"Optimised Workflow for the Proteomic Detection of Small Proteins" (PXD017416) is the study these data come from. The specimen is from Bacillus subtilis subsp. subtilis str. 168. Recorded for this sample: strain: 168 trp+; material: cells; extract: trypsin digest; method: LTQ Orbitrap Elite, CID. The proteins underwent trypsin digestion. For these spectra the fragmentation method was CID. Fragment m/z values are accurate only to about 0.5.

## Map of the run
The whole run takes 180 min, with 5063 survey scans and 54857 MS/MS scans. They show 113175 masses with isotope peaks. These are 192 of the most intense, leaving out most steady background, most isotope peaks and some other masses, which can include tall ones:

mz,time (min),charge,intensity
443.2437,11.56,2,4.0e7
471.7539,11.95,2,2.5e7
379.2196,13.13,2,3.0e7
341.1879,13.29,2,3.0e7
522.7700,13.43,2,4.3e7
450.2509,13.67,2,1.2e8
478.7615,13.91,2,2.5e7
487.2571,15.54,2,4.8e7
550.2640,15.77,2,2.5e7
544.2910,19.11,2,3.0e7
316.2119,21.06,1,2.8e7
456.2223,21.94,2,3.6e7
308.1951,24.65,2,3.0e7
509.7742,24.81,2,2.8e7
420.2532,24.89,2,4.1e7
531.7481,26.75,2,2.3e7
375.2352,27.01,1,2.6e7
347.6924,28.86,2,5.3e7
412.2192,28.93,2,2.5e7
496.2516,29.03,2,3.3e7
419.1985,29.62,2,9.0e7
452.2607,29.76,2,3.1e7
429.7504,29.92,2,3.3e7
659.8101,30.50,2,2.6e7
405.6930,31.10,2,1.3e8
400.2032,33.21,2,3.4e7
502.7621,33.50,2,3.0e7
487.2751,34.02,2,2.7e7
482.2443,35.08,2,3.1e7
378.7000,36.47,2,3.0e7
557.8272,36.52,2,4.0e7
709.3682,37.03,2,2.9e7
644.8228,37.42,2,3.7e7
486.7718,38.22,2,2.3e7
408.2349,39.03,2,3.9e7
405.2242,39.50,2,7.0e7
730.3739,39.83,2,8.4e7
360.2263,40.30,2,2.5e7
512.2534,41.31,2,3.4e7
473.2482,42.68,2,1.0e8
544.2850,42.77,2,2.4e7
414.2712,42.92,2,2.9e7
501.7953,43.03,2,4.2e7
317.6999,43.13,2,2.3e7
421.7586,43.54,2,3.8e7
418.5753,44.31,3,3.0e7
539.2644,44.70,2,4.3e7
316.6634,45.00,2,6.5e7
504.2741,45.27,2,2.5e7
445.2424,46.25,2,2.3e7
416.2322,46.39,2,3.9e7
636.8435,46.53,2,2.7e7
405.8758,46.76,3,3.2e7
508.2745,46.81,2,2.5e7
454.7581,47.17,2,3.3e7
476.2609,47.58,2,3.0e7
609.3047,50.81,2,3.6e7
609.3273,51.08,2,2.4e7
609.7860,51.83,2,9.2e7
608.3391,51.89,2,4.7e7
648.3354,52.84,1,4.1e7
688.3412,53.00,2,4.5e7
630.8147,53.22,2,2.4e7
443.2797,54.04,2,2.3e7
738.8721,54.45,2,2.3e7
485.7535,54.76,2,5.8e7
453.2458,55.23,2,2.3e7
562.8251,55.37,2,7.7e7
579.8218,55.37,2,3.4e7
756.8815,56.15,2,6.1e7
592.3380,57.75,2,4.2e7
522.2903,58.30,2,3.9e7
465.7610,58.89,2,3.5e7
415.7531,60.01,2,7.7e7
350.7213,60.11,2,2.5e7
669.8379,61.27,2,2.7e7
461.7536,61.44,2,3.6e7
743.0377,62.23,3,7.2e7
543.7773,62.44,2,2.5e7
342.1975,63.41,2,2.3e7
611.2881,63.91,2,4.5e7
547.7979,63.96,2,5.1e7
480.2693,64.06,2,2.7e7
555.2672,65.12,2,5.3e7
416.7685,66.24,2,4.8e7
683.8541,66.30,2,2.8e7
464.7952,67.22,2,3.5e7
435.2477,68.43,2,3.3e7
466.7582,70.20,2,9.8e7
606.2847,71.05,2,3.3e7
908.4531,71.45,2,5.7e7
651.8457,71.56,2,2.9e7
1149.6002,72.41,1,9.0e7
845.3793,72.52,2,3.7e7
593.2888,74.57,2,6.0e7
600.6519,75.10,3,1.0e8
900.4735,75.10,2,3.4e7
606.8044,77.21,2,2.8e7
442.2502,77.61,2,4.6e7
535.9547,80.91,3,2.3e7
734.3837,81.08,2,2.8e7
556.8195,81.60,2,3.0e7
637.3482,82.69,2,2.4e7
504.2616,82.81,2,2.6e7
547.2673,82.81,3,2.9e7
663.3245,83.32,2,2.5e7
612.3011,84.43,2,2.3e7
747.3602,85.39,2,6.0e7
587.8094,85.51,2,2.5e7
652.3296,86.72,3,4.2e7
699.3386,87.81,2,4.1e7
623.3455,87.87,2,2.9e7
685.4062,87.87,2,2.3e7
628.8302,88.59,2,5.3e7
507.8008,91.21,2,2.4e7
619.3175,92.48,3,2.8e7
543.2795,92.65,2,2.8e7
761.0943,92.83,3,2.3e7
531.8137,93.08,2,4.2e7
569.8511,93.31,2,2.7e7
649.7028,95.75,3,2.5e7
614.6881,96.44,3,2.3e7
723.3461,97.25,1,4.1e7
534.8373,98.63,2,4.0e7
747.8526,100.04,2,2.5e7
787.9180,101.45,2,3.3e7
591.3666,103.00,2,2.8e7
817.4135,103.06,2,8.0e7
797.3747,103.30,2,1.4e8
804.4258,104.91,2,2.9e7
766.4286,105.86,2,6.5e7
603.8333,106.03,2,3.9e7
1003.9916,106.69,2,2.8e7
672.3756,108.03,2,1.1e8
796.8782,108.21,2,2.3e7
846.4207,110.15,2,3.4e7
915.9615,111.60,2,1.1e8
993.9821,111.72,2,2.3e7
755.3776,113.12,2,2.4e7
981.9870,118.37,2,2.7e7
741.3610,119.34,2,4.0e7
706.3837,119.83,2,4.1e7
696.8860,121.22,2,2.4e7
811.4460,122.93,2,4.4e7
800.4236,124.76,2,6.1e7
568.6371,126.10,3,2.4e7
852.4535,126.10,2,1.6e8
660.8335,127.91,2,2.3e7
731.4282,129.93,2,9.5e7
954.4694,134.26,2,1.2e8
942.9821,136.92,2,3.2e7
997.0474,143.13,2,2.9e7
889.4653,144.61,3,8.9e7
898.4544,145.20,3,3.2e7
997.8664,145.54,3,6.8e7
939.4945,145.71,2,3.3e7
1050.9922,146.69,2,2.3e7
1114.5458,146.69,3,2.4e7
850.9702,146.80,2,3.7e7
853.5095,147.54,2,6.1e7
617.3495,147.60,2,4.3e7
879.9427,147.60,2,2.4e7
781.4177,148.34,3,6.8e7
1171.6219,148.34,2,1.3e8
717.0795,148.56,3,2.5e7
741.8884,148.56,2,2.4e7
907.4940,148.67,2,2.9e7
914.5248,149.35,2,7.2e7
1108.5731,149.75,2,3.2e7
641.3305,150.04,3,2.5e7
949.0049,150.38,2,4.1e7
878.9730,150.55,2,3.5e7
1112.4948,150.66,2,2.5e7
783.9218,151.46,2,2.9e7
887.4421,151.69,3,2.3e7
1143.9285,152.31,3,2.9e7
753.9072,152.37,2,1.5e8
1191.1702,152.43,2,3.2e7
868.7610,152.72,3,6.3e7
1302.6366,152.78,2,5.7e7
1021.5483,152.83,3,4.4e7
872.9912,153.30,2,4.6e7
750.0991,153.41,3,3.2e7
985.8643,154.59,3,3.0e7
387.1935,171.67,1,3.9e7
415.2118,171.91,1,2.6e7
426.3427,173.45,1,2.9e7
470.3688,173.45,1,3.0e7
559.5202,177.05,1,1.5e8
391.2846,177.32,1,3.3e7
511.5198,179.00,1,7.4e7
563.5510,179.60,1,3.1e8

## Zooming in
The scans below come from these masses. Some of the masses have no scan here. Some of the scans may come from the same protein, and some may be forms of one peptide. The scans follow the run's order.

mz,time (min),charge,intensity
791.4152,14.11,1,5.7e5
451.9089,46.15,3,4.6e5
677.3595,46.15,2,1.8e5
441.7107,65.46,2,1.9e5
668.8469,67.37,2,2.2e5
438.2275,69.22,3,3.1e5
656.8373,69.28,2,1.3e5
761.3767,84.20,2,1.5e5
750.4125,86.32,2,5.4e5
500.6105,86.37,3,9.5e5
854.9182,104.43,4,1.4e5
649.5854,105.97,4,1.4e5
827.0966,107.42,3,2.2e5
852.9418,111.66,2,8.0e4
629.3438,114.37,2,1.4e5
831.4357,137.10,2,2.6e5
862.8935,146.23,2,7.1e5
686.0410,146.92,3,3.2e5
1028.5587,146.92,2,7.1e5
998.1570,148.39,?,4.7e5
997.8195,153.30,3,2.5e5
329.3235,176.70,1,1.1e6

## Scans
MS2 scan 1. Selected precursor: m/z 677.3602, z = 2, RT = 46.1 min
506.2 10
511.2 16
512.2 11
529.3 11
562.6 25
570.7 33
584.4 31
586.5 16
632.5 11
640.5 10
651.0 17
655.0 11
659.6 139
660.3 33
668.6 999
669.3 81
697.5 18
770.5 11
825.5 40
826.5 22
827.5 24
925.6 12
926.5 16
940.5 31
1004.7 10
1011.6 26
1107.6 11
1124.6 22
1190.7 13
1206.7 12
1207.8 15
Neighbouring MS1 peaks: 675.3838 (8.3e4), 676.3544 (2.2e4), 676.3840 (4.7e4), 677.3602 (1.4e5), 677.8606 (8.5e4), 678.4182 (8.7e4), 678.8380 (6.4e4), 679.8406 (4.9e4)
Best candidate: QTLADQINHSVK
Confidence: 99%
Not ruled out: -
Protein: Polyketide biosynthesis malonyl CoA-acyl carrier protein transacylase PksC (pksC, O34825)
Fragment annotation: {"584.4": "y5", "668.6": "prec-H2O 2+", "669.3": "prec-NH3 2+", "770.5": "b7", "825.5": "y7", "826.5": "y7 isotope", "940.5": "y8", "1011.6": "y9", "1124.6": "y10"}

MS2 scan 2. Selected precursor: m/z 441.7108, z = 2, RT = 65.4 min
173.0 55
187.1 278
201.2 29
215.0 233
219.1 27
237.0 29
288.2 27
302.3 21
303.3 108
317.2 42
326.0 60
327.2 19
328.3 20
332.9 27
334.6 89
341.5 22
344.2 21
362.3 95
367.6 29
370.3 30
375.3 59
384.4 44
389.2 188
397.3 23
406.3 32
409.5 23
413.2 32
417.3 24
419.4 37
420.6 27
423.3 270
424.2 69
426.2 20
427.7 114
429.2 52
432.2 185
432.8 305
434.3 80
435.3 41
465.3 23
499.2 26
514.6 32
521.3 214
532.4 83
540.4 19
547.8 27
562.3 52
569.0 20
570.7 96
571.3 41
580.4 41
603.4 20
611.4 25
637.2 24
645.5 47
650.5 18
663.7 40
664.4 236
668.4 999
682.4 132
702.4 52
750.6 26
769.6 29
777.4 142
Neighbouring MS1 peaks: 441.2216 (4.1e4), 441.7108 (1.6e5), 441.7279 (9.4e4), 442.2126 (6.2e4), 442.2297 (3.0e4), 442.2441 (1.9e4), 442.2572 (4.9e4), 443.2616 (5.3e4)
Best candidate: DVFSMGAR
Confidence: 99%
Not ruled out: -
Protein: Phosphoribosylformylglycinamidine synthase subunit PurL (purL, P12042)
Fragment annotation: {"187.1": "a2", "215.0": "b2", "303.3": "y3", "344.2": "b3-H2O", "362.3": "b3", "417.3": "y4-NH3", "432.8": "prec-H2O 2+", "434.3": "y4", "521.3": "y5", "562.3": "b5-H2O", "580.4": "b5", "668.4": "y6"}

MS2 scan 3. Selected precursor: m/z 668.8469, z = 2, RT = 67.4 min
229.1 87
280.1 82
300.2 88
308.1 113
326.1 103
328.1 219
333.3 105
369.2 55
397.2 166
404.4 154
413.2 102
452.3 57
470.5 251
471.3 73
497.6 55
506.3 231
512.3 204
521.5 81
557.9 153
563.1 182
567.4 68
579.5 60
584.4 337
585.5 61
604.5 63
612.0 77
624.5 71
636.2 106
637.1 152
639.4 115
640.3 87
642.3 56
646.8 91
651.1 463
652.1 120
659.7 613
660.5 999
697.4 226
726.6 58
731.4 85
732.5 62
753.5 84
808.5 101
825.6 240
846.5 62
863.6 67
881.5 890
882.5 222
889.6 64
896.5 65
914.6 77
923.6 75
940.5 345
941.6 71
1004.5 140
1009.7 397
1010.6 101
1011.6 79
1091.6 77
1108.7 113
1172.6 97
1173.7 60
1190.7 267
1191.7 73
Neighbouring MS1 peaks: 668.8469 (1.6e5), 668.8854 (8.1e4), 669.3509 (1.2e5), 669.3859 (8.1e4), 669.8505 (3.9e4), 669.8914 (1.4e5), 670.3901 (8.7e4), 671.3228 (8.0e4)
Against scan 1, the neutral mass is about 17.03 Da lighter. The peaks in common include scan 1's y5, y7 and y8. Shifted by that mass: that scan's b7 to 753.5.
Best candidate: [Gln->pyro-Glu]-QTLADQINHSVK
Confidence: 99%
Not ruled out: -
Protein: Polyketide biosynthesis malonyl CoA-acyl carrier protein transacylase PksC (pksC, O34825)
Fragment annotation: {"326.1": "b3", "333.3": "y3", "369.2": "a4", "397.2": "b4", "404.4": "y7-H2O 2+", "413.2": "y7 2+", "452.3": "y4-H2O", "506.3": "y9 2+", "512.3": "b5", "563.1": "y10 2+", "567.4": "y5-NH3", "584.4": "y5", "585.5": "y5 isotope", "604.5": "y11-H2O 2+", "659.7": "prec-H2O 2+", "697.4": "y6", "753.5": "b7", "808.5": "y7-NH3", "825.6": "y7", "923.6": "y8-NH3", "940.5": "y8", "941.6": "y8 isotope", "1004.5": "b9", "1091.6": "b10", "1172.6": "b11-H2O", "1190.7": "b11", "1191.7": "b11 isotope"}

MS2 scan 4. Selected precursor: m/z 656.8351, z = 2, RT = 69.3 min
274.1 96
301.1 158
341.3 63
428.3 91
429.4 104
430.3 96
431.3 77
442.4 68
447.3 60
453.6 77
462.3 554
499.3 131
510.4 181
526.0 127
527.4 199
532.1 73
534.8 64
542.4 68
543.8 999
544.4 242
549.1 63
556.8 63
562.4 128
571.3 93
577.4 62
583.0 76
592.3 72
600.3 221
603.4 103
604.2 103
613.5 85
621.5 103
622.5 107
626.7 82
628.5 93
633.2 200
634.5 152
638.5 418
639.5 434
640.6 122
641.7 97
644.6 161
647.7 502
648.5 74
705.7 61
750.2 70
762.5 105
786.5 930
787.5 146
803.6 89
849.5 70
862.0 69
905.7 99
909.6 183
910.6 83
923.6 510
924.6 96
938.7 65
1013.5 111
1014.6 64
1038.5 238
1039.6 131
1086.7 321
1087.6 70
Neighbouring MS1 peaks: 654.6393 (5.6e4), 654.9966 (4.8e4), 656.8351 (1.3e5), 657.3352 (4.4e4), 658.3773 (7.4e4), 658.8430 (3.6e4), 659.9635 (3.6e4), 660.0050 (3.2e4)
Best candidate: LLYHEFSTFR
Confidence: 90%
Not ruled out: -
Protein: Uncharacterized protein YabN (yabN, P37556)
Fragment annotation: {"462.3": "y7 2+", "510.4": "y4", "527.4": "b4", "534.8": "y8-H2O 2+", "543.8": "y8 2+", "600.3": "y9 2+", "628.5": "a5", "638.5": "b5-H2O", "647.7": "prec-H2O 2+", "786.5": "y6", "787.5": "y6 isotope", "803.6": "b6", "923.6": "y7", "924.6": "y7 isotope", "1086.7": "y8", "1087.6": "y8 isotope"}

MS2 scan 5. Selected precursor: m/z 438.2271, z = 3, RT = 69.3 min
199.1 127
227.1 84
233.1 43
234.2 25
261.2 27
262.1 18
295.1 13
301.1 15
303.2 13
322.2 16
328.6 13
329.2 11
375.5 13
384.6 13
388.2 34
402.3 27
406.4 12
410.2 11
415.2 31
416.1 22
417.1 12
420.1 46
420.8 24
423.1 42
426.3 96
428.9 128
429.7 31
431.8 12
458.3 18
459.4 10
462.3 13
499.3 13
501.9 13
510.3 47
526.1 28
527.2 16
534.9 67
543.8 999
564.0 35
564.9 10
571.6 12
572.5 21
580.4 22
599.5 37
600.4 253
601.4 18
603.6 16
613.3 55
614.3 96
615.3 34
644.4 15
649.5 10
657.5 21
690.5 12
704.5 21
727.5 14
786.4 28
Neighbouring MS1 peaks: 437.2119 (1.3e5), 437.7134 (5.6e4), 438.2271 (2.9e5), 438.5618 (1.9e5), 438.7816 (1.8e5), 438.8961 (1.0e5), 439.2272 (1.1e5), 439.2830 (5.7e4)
Same neutral mass as scan 4, at another charge and at about the same time. Shared peaks include scan 4's y4, y6, y8 2+ and y9 2+.
Best candidate: LLYHEFSTFR
Confidence: 99%
Not ruled out: -
Protein: Uncharacterized protein YabN (yabN, P37556)
Fragment annotation: {"199.1": "a2", "227.1": "b2", "402.3": "b6 2+", "510.3": "y4", "543.8": "y8 2+", "600.4": "y9 2+", "657.5": "y5", "786.4": "y6"}

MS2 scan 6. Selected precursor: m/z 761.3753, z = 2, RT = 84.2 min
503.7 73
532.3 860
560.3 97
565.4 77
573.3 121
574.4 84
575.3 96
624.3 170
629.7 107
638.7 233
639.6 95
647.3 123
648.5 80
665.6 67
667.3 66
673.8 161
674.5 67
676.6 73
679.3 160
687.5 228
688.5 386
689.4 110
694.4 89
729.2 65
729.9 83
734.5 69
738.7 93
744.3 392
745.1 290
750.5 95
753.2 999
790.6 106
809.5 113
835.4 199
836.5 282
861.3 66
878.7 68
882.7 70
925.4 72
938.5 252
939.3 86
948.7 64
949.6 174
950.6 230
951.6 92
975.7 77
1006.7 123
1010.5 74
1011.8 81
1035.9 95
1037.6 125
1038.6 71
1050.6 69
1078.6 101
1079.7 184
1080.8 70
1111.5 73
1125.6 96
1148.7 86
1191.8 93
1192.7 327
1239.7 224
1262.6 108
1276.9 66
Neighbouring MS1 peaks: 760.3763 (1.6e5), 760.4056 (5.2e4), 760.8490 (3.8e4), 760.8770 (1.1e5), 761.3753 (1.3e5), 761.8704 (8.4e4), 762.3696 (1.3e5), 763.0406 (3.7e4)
Best candidate: [Carbamidomethyl]-LC[Carbamidomethyl]LENPYSNLNK
Confidence: 90%
Not ruled out: -
Protein: Polyketide biosynthesis malonyl CoA-acyl carrier protein transacylase PksC (pksC, O34825)
Fragment annotation: {"573.3": "b4", "575.3": "y5", "676.6": "y11 2+", "687.5": "b5", "835.4": "y7", "949.6": "y8", "1078.6": "y9", "1148.7": "b9", "1191.8": "y10"}

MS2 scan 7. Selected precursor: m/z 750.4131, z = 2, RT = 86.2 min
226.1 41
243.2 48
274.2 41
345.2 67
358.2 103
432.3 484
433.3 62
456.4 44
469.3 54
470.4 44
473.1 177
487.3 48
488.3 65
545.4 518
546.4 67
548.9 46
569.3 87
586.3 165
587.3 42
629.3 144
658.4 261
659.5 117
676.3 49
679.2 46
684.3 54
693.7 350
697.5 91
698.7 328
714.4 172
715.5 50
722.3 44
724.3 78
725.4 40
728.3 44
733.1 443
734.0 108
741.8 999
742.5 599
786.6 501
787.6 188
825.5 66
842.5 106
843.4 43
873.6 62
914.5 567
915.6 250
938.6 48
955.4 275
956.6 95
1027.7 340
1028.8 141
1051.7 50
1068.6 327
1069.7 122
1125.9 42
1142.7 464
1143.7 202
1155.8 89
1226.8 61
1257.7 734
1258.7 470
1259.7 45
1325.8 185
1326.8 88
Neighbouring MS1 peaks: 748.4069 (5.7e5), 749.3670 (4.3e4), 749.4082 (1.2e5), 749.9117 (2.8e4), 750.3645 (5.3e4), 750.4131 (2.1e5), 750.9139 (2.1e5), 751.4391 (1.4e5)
Best candidate: NKDDLQQIISAVR
Confidence: 99%
Not ruled out: -
Protein: Nucleotide-binding protein BSU11020 (yitK, O06746)
Fragment annotation: {"226.1": "b2-NH3", "243.2": "b2", "274.2": "y2", "345.2": "y3", "358.2": "b3", "432.3": "y4", "433.3": "y4 isotope", "473.1": "b4", "545.4": "y5", "546.4": "y5 isotope", "569.3": "b5-NH3", "586.3": "b5", "587.3": "b5 isotope", "629.3": "y11 2+", "658.4": "y6", "659.5": "y6 isotope", "693.7": "y12 2+", "714.4": "b6", "715.5": "b6 isotope", "741.8": "prec-H2O 2+", "786.6": "y7", "787.6": "y7 isotope", "825.5": "b7-NH3", "842.5": "b7", "843.4": "b7 isotope", "914.5": "y8", "915.6": "y8 isotope", "938.6": "b8-NH3", "955.4": "b8", "956.6": "b8 isotope", "1027.7": "y9", "1028.8": "y9 isotope", "1051.7": "b9-NH3", "1068.6": "b9", "1069.7": "b9 isotope", "1142.7": "y10", "1143.7": "y10 isotope", "1226.8": "b11", "1257.7": "y11", "1258.7": "y11 isotope", "1325.8": "b12", "1326.8": "b12 isotope"}

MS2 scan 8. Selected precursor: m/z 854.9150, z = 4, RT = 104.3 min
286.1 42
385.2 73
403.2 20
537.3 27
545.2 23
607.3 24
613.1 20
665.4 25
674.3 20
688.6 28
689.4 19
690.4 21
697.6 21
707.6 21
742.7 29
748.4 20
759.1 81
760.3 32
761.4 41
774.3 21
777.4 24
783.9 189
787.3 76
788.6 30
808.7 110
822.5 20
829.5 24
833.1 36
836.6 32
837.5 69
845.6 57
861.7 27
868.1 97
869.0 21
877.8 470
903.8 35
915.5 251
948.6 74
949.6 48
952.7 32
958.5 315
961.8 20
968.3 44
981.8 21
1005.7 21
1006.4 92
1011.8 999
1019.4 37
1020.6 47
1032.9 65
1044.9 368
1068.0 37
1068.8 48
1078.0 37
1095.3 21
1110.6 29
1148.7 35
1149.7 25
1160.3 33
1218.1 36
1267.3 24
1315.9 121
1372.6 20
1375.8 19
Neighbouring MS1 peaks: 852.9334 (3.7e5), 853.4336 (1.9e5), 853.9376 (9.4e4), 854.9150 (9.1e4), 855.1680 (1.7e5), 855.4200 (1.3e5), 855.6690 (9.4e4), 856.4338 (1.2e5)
Best candidate: GEVVC[Carbamidomethyl]ELPVDALAEEAPVYHKPSQEPAYYR
Confidence: 99%
Not ruled out: -
Protein: Phosphoribosylformylglycinamidine synthase subunit PurL (purL, P12042)
Fragment annotation: {"286.1": "b3", "385.2": "b4", "545.2": "b5", "674.3": "b6", "787.3": "b7", "868.1": "y14 2+", "877.8": "y23 3+", "915.5": "y24 3+", "958.5": "y25 3+", "1011.8": "y26 3+", "1044.9": "y27 3+", "1068.0": "y18 2+", "1110.6": "y9", "1267.3": "y22 2+", "1315.9": "y23 2+", "1375.8": "y11"}

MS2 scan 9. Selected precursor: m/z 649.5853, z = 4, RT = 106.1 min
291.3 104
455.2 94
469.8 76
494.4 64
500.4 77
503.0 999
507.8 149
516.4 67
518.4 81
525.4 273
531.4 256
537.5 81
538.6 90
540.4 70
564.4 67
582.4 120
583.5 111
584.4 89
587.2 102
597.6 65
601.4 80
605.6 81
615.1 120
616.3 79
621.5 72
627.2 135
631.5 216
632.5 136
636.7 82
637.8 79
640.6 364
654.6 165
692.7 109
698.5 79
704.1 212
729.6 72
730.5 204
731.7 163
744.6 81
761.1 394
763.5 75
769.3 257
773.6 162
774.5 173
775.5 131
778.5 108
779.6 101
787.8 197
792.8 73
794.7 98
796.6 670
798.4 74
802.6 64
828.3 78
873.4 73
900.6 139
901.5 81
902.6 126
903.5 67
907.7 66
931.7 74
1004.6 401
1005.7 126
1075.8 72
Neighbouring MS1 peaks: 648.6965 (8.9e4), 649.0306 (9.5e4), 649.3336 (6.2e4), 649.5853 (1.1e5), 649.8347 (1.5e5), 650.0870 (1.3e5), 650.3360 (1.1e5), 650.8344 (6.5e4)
Best candidate: EYHLHDVDIANVNAPYQIVISGK
Confidence: 99%
Not ruled out: -
Protein: Polyketide biosynthesis malonyl CoA-acyl carrier protein transacylase PksC (pksC, O34825)
Fragment annotation: {"291.3": "y3", "503.0": "y9 2+ or y5", "507.8": "b13 3+", "531.4": "b14 3+", "538.6": "y10 2+", "654.6": "b11 2+", "704.1": "b12 2+", "744.6": "y7", "761.1": "b13 2+", "769.3": "b20 3+", "796.6": "b14 2+", "907.7": "y8", "1004.6": "y9", "1005.7": "y9 isotope", "1075.8": "y10"}

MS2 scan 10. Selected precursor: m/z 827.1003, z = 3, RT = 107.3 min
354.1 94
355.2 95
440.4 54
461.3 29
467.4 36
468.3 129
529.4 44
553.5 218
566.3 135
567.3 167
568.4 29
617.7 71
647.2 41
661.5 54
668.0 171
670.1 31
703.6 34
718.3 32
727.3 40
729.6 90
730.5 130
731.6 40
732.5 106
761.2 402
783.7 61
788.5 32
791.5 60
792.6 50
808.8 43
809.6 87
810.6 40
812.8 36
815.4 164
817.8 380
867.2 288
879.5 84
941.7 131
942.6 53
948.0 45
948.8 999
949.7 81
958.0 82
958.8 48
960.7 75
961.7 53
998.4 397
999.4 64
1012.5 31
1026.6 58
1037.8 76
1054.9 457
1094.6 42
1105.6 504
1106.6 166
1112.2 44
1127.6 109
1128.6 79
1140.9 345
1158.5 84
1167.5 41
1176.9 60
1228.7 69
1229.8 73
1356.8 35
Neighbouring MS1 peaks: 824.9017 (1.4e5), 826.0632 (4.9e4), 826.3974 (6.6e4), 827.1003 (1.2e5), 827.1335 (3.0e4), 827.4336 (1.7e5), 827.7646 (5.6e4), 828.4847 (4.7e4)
Best candidate: QAGDLVYVIGETKPEFAGSELQK
Confidence: 90%
Not ruled out: -
Protein: Phosphoribosylformylglycinamidine synthase subunit PurL (purL, P12042)
Fragment annotation: {"354.1": "b4-H2O", "355.2": "b4-NH3", "467.4": "b5-H2O", "468.3": "b5-NH3", "553.5": "y10 2+", "566.3": "b6-H2O", "567.3": "b6-NH3", "568.4": "b6-NH3 isotope", "617.7": "y11 2+", "661.5": "y6", "668.0": "y12 2+", "729.6": "b7-H2O", "730.5": "b7-NH3", "731.6": "b7-NH3 isotope", "732.5": "y7 or y13 2+", "761.2": "y14 2+", "817.8": "y15 2+", "867.2": "y16 2+", "879.5": "y8", "941.7": "b9-H2O", "948.8": "y17 2+", "998.4": "y18 2+", "1054.9": "y19 2+", "1105.6": "y10", "1106.6": "y10 isotope", "1112.2": "y20 2+", "1127.6": "b11-H2O", "1140.9": "y21 2+", "1158.5": "b22-H2O 2+ or b22-NH3 2+", "1228.7": "b12-H2O", "1356.8": "b13-H2O"}

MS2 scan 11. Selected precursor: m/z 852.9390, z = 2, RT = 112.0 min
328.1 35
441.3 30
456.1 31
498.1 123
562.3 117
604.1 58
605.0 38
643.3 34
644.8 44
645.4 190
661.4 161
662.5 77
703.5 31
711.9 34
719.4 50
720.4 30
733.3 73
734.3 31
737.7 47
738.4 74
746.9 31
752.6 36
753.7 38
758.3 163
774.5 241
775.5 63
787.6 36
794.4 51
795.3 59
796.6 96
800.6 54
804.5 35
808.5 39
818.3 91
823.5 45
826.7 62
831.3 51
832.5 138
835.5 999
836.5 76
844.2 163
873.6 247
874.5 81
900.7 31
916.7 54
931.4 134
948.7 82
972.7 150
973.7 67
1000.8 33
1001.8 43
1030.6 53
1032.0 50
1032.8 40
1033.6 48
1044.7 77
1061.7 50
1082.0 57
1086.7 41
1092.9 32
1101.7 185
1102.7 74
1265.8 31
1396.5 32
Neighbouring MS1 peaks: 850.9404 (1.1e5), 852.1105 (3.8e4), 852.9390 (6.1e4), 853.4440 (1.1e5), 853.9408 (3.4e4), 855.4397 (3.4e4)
Best candidate: LPDDYEVVIVTAAGSR
Confidence: 90%
Not ruled out: -
Protein: Uncharacterized protein YabN (yabN, P37556)
Fragment annotation: {"441.3": "b4", "562.3": "y6", "643.3": "y7-H2O", "661.4": "y7", "662.5": "y7 isotope", "733.3": "b6", "734.3": "b6 isotope", "774.5": "y8", "775.5": "y8 isotope", "796.6": "y15 2+", "832.5": "b7", "844.2": "prec-H2O 2+", "873.6": "y9", "874.5": "y9 isotope", "931.4": "b8", "972.7": "y10", "973.7": "y10 isotope", "1044.7": "b9", "1101.7": "y11", "1102.7": "y11 isotope"}

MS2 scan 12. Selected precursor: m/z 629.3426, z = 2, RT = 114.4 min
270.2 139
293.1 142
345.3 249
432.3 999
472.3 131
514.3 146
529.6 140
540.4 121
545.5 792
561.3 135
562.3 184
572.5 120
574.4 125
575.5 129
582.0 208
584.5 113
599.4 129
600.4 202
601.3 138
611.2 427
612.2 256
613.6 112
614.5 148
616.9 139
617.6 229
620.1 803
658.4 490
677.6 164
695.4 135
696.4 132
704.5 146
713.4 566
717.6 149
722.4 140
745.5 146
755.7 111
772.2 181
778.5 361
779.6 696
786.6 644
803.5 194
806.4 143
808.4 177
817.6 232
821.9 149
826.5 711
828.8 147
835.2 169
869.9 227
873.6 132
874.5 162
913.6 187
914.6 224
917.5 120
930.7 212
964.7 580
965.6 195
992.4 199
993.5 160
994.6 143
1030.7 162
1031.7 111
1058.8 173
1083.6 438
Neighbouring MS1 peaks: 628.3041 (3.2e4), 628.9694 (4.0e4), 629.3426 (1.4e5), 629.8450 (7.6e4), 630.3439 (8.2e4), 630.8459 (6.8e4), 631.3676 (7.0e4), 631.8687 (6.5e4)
Compared with scan 7, the neutral mass is about 242.14 Da lighter. Recurring here: that scan's y3, y4, y5, y6, y7 and y8. Shifted by that mass: scan 7's b6 to 472.3 (b4 here), b7 to 600.4 (b5 here), b8 to 713.4 (b6 here), b9 to 826.5 (b7 here), b12 to 1083.6 (b10 here).
Best candidate: DDLQQIISAVR
Confidence: 99%
Not ruled out: -
Protein: Nucleotide-binding protein BSU11020 (yitK, O06746)
Fragment annotation: {"345.3": "y3", "432.3": "y4", "472.3": "b4", "545.5": "y5", "600.4": "b5", "620.1": "prec-H2O 2+", "658.4": "y6", "695.4": "b6-H2O", "713.4": "b6", "786.6": "y7", "808.4": "b7-H2O", "826.5": "b7", "913.6": "b8", "914.6": "y8", "1083.6": "b10"}

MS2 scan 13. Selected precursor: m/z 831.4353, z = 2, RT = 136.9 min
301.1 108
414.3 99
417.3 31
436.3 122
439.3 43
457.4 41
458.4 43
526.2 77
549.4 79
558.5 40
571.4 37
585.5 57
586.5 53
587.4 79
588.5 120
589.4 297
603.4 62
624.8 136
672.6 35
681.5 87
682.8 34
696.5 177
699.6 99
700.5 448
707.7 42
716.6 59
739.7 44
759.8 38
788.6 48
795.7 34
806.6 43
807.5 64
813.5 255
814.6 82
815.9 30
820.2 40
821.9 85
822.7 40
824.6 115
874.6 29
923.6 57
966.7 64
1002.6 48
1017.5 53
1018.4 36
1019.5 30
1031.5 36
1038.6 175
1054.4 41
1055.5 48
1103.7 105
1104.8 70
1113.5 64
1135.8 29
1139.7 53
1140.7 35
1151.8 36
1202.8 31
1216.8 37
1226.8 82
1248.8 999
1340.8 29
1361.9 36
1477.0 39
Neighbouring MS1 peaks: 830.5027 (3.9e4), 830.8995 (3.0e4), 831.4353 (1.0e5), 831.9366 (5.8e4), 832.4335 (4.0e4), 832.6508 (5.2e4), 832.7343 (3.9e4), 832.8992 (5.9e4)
Best candidate: [Carbamidomethyl]-GADLPIDVQFINFR
Confidence: 70%
Not ruled out: something unlisted 30%
Protein: Nucleotide-binding protein BSU11020 (yitK, O06746), if the peptide is right
Fragment annotation: {"301.1": "b3", "414.3": "b4", "436.3": "y3", "549.4": "y4", "624.8": "y10 2+ or b6", "681.5": "y11 2+", "696.5": "y5", "806.6": "y6-H2O", "807.5": "y6-NH3", "822.7": "prec-H2O 2+", "824.6": "y6", "923.6": "y7", "966.7": "b9", "1038.6": "y8", "1113.5": "b10", "1151.8": "y9", "1226.8": "b11", "1248.8": "y10", "1340.8": "b12", "1361.9": "y11", "1477.0": "y12"}

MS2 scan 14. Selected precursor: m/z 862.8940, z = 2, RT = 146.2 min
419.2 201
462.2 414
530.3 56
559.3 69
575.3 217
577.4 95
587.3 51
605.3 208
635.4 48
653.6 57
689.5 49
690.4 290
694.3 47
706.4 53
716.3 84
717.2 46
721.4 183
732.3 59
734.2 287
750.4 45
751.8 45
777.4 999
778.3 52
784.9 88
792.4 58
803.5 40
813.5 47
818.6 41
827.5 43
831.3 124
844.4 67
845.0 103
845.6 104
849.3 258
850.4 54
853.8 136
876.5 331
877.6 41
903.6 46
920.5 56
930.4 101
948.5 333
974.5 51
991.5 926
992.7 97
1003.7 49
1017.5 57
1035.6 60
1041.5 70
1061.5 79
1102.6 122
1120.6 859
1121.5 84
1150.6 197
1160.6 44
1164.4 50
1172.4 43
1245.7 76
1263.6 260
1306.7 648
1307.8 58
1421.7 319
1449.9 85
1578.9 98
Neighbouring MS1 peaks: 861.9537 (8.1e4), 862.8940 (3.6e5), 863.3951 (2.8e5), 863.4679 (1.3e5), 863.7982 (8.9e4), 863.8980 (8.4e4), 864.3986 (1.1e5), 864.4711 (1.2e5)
Best candidate: VGFDWEDVSDIWEK
Confidence: 99%
Not ruled out: -
Protein: Uncharacterized protein YabN (yabN, P37556)
Fragment annotation: {"419.2": "b4", "462.2": "y3", "575.3": "y4", "577.4": "a5", "587.3": "b5-H2O", "605.3": "b5", "690.4": "y5", "706.4": "a6", "716.3": "b6-H2O", "717.2": "b6-H2O isotope", "734.2": "b6", "777.4": "y6", "778.3": "y6 isotope", "784.9": "y12 2+", "813.5": "y13 2+", "849.3": "b7", "850.4": "b7 isotope", "853.8": "prec-H2O 2+", "876.5": "y7", "877.6": "y7 isotope", "920.5": "a8", "930.4": "b8-H2O", "948.5": "b8", "974.5": "y8-NH3", "991.5": "y8", "992.7": "y8 isotope", "1017.5": "b9-H2O", "1035.6": "b9", "1102.6": "y9-H2O", "1120.6": "y9", "1121.5": "y9 isotope", "1150.6": "b10", "1245.7": "b11-H2O", "1263.6": "b11", "1306.7": "y10", "1307.8": "y10 isotope", "1421.7": "y11", "1578.9": "b13"}

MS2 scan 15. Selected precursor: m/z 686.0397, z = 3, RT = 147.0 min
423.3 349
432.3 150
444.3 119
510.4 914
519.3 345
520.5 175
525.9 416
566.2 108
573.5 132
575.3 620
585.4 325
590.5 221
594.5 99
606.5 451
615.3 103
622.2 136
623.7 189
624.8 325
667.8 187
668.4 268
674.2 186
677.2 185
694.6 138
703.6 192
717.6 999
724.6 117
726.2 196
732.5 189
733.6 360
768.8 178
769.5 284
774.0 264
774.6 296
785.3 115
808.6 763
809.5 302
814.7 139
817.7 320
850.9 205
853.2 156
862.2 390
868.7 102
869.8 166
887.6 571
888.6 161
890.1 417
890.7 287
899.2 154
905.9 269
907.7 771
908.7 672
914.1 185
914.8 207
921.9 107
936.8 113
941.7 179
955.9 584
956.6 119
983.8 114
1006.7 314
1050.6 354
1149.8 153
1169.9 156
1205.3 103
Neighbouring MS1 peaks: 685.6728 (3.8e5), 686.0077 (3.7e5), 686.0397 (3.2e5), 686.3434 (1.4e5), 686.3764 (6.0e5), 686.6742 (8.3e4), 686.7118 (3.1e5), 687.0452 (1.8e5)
Best candidate: TQFTQPALYVVNALSYLK
Confidence: 99%
Not ruled out: -
Protein: Polyketide biosynthesis malonyl CoA-acyl carrier protein transacylase PksC (pksC, O34825)
Fragment annotation: {"423.3": "y3", "510.4": "y4", "525.9": "b9 2+", "575.3": "b10 2+", "585.4": "y10 2+", "606.5": "b5", "624.8": "b11 2+", "694.6": "y6", "703.6": "b6", "717.6": "b13 2+", "726.2": "y13 2+", "774.0": "b14 2+", "808.6": "y7", "809.5": "y7 isotope", "817.7": "b15 2+", "887.6": "b8", "888.6": "b8 isotope", "890.1": "b16-H2O 2+", "899.2": "b16 2+", "907.7": "y8", "914.1": "y16 2+", "955.9": "b17 2+", "1006.7": "y9", "1050.6": "b9", "1149.8": "b10", "1169.9": "y10"}

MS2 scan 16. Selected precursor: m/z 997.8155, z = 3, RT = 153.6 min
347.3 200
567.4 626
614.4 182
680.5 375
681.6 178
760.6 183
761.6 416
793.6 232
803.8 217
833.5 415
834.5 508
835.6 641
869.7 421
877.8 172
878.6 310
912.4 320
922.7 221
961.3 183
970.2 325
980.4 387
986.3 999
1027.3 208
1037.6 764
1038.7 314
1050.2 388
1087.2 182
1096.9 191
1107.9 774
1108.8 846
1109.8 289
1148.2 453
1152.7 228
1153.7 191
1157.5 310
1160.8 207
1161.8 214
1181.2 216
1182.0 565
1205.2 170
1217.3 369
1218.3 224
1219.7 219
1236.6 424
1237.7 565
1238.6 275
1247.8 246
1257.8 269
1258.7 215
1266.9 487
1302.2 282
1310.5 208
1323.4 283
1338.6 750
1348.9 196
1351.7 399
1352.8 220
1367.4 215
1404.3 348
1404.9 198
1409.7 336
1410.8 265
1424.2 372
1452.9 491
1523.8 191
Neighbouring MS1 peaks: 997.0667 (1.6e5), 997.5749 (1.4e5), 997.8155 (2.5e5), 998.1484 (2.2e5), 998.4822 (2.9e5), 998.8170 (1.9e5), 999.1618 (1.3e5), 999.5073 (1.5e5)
Best candidate: QGMGSGLFDEFKELTDQADEILGYSIK
Confidence: 99%
Not ruled out: -
Protein: Polyketide biosynthesis malonyl CoA-acyl carrier protein transacylase PksC (pksC, O34825)
Fragment annotation: {"347.3": "y3", "567.4": "y5", "614.4": "b7-NH3", "680.5": "y6", "681.6": "y6 isotope", "761.6": "b14-H2O 2+", "793.6": "y7", "878.6": "b16 2+", "912.4": "y16 2+", "922.7": "y8", "1037.6": "y9", "1038.7": "y9 isotope", "1050.2": "y18 2+", "1107.9": "y19 2+", "1108.8": "y10", "1109.8": "y10 isotope", "1181.2": "y20 2+", "1219.7": "y11-NH3", "1236.6": "y11", "1237.7": "y21 2+", "1323.4": "b24 2+", "1338.6": "y24 2+", "1351.7": "y12", "1352.8": "y12 isotope", "1452.9": "y13"}

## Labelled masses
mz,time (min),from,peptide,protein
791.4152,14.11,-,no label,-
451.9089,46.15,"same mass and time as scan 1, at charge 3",QTLADQINHSVK,pksC
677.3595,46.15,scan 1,QTLADQINHSVK,pksC
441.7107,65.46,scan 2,DVFSMGAR,purL
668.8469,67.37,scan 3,[Gln->pyro-Glu]-QTLADQINHSVK,pksC
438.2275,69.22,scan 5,LLYHEFSTFR,yabN
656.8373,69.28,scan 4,LLYHEFSTFR,yabN
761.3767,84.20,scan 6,[Carbamidomethyl]-LC[Carbamidomethyl]LENPYSNLNK,pksC
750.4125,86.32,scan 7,NKDDLQQIISAVR,yitK
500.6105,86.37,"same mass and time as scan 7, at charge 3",NKDDLQQIISAVR,yitK
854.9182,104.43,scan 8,GEVVC[Carbamidomethyl]ELPVDALAEEAPVYHKPSQEPAYYR,purL
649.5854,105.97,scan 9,EYHLHDVDIANVNAPYQIVISGK,pksC
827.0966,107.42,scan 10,QAGDLVYVIGETKPEFAGSELQK,purL
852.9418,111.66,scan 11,LPDDYEVVIVTAAGSR,yabN
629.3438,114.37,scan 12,DDLQQIISAVR,yitK
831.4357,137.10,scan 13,[Carbamidomethyl]-GADLPIDVQFINFR (uncertain),"yitK, if the peptide is right"
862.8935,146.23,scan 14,VGFDWEDVSDIWEK,yabN
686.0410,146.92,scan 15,TQFTQPALYVVNALSYLK,pksC
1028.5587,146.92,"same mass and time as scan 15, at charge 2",TQFTQPALYVVNALSYLK,pksC
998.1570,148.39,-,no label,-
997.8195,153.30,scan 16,QGMGSGLFDEFKELTDQADEILGYSIK,pksC
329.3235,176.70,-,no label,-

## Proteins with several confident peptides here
- Scans 1, 3, 6, 9, 15 and 16: 5 peptides of Polyketide biosynthesis malonyl CoA-acyl carrier protein transacylase PksC (pksC, O34825). These scans cover residues 14-40, 42-71, 141-163 and 236-247 of its 288 residues.
- Scans 2, 8 and 10: 3 peptides of Phosphoribosylformylglycinamidine synthase subunit PurL (purL, P12042). These scans cover residues 122-129, 363-392 and 575-597 of its 742 residues.
- Scans 4, 5, 11 and 14: 3 peptides of Uncharacterized protein YabN (yabN, P37556). These scans cover residues 179-194, 228-237 and 382-395 of its 489 residues.
- Scans 7 and 12: 2 peptides of Nucleotide-binding protein BSU11020 (yitK, O06746). These scans cover residues 137-149 of its 163 residues. Scan 13 may belong here too.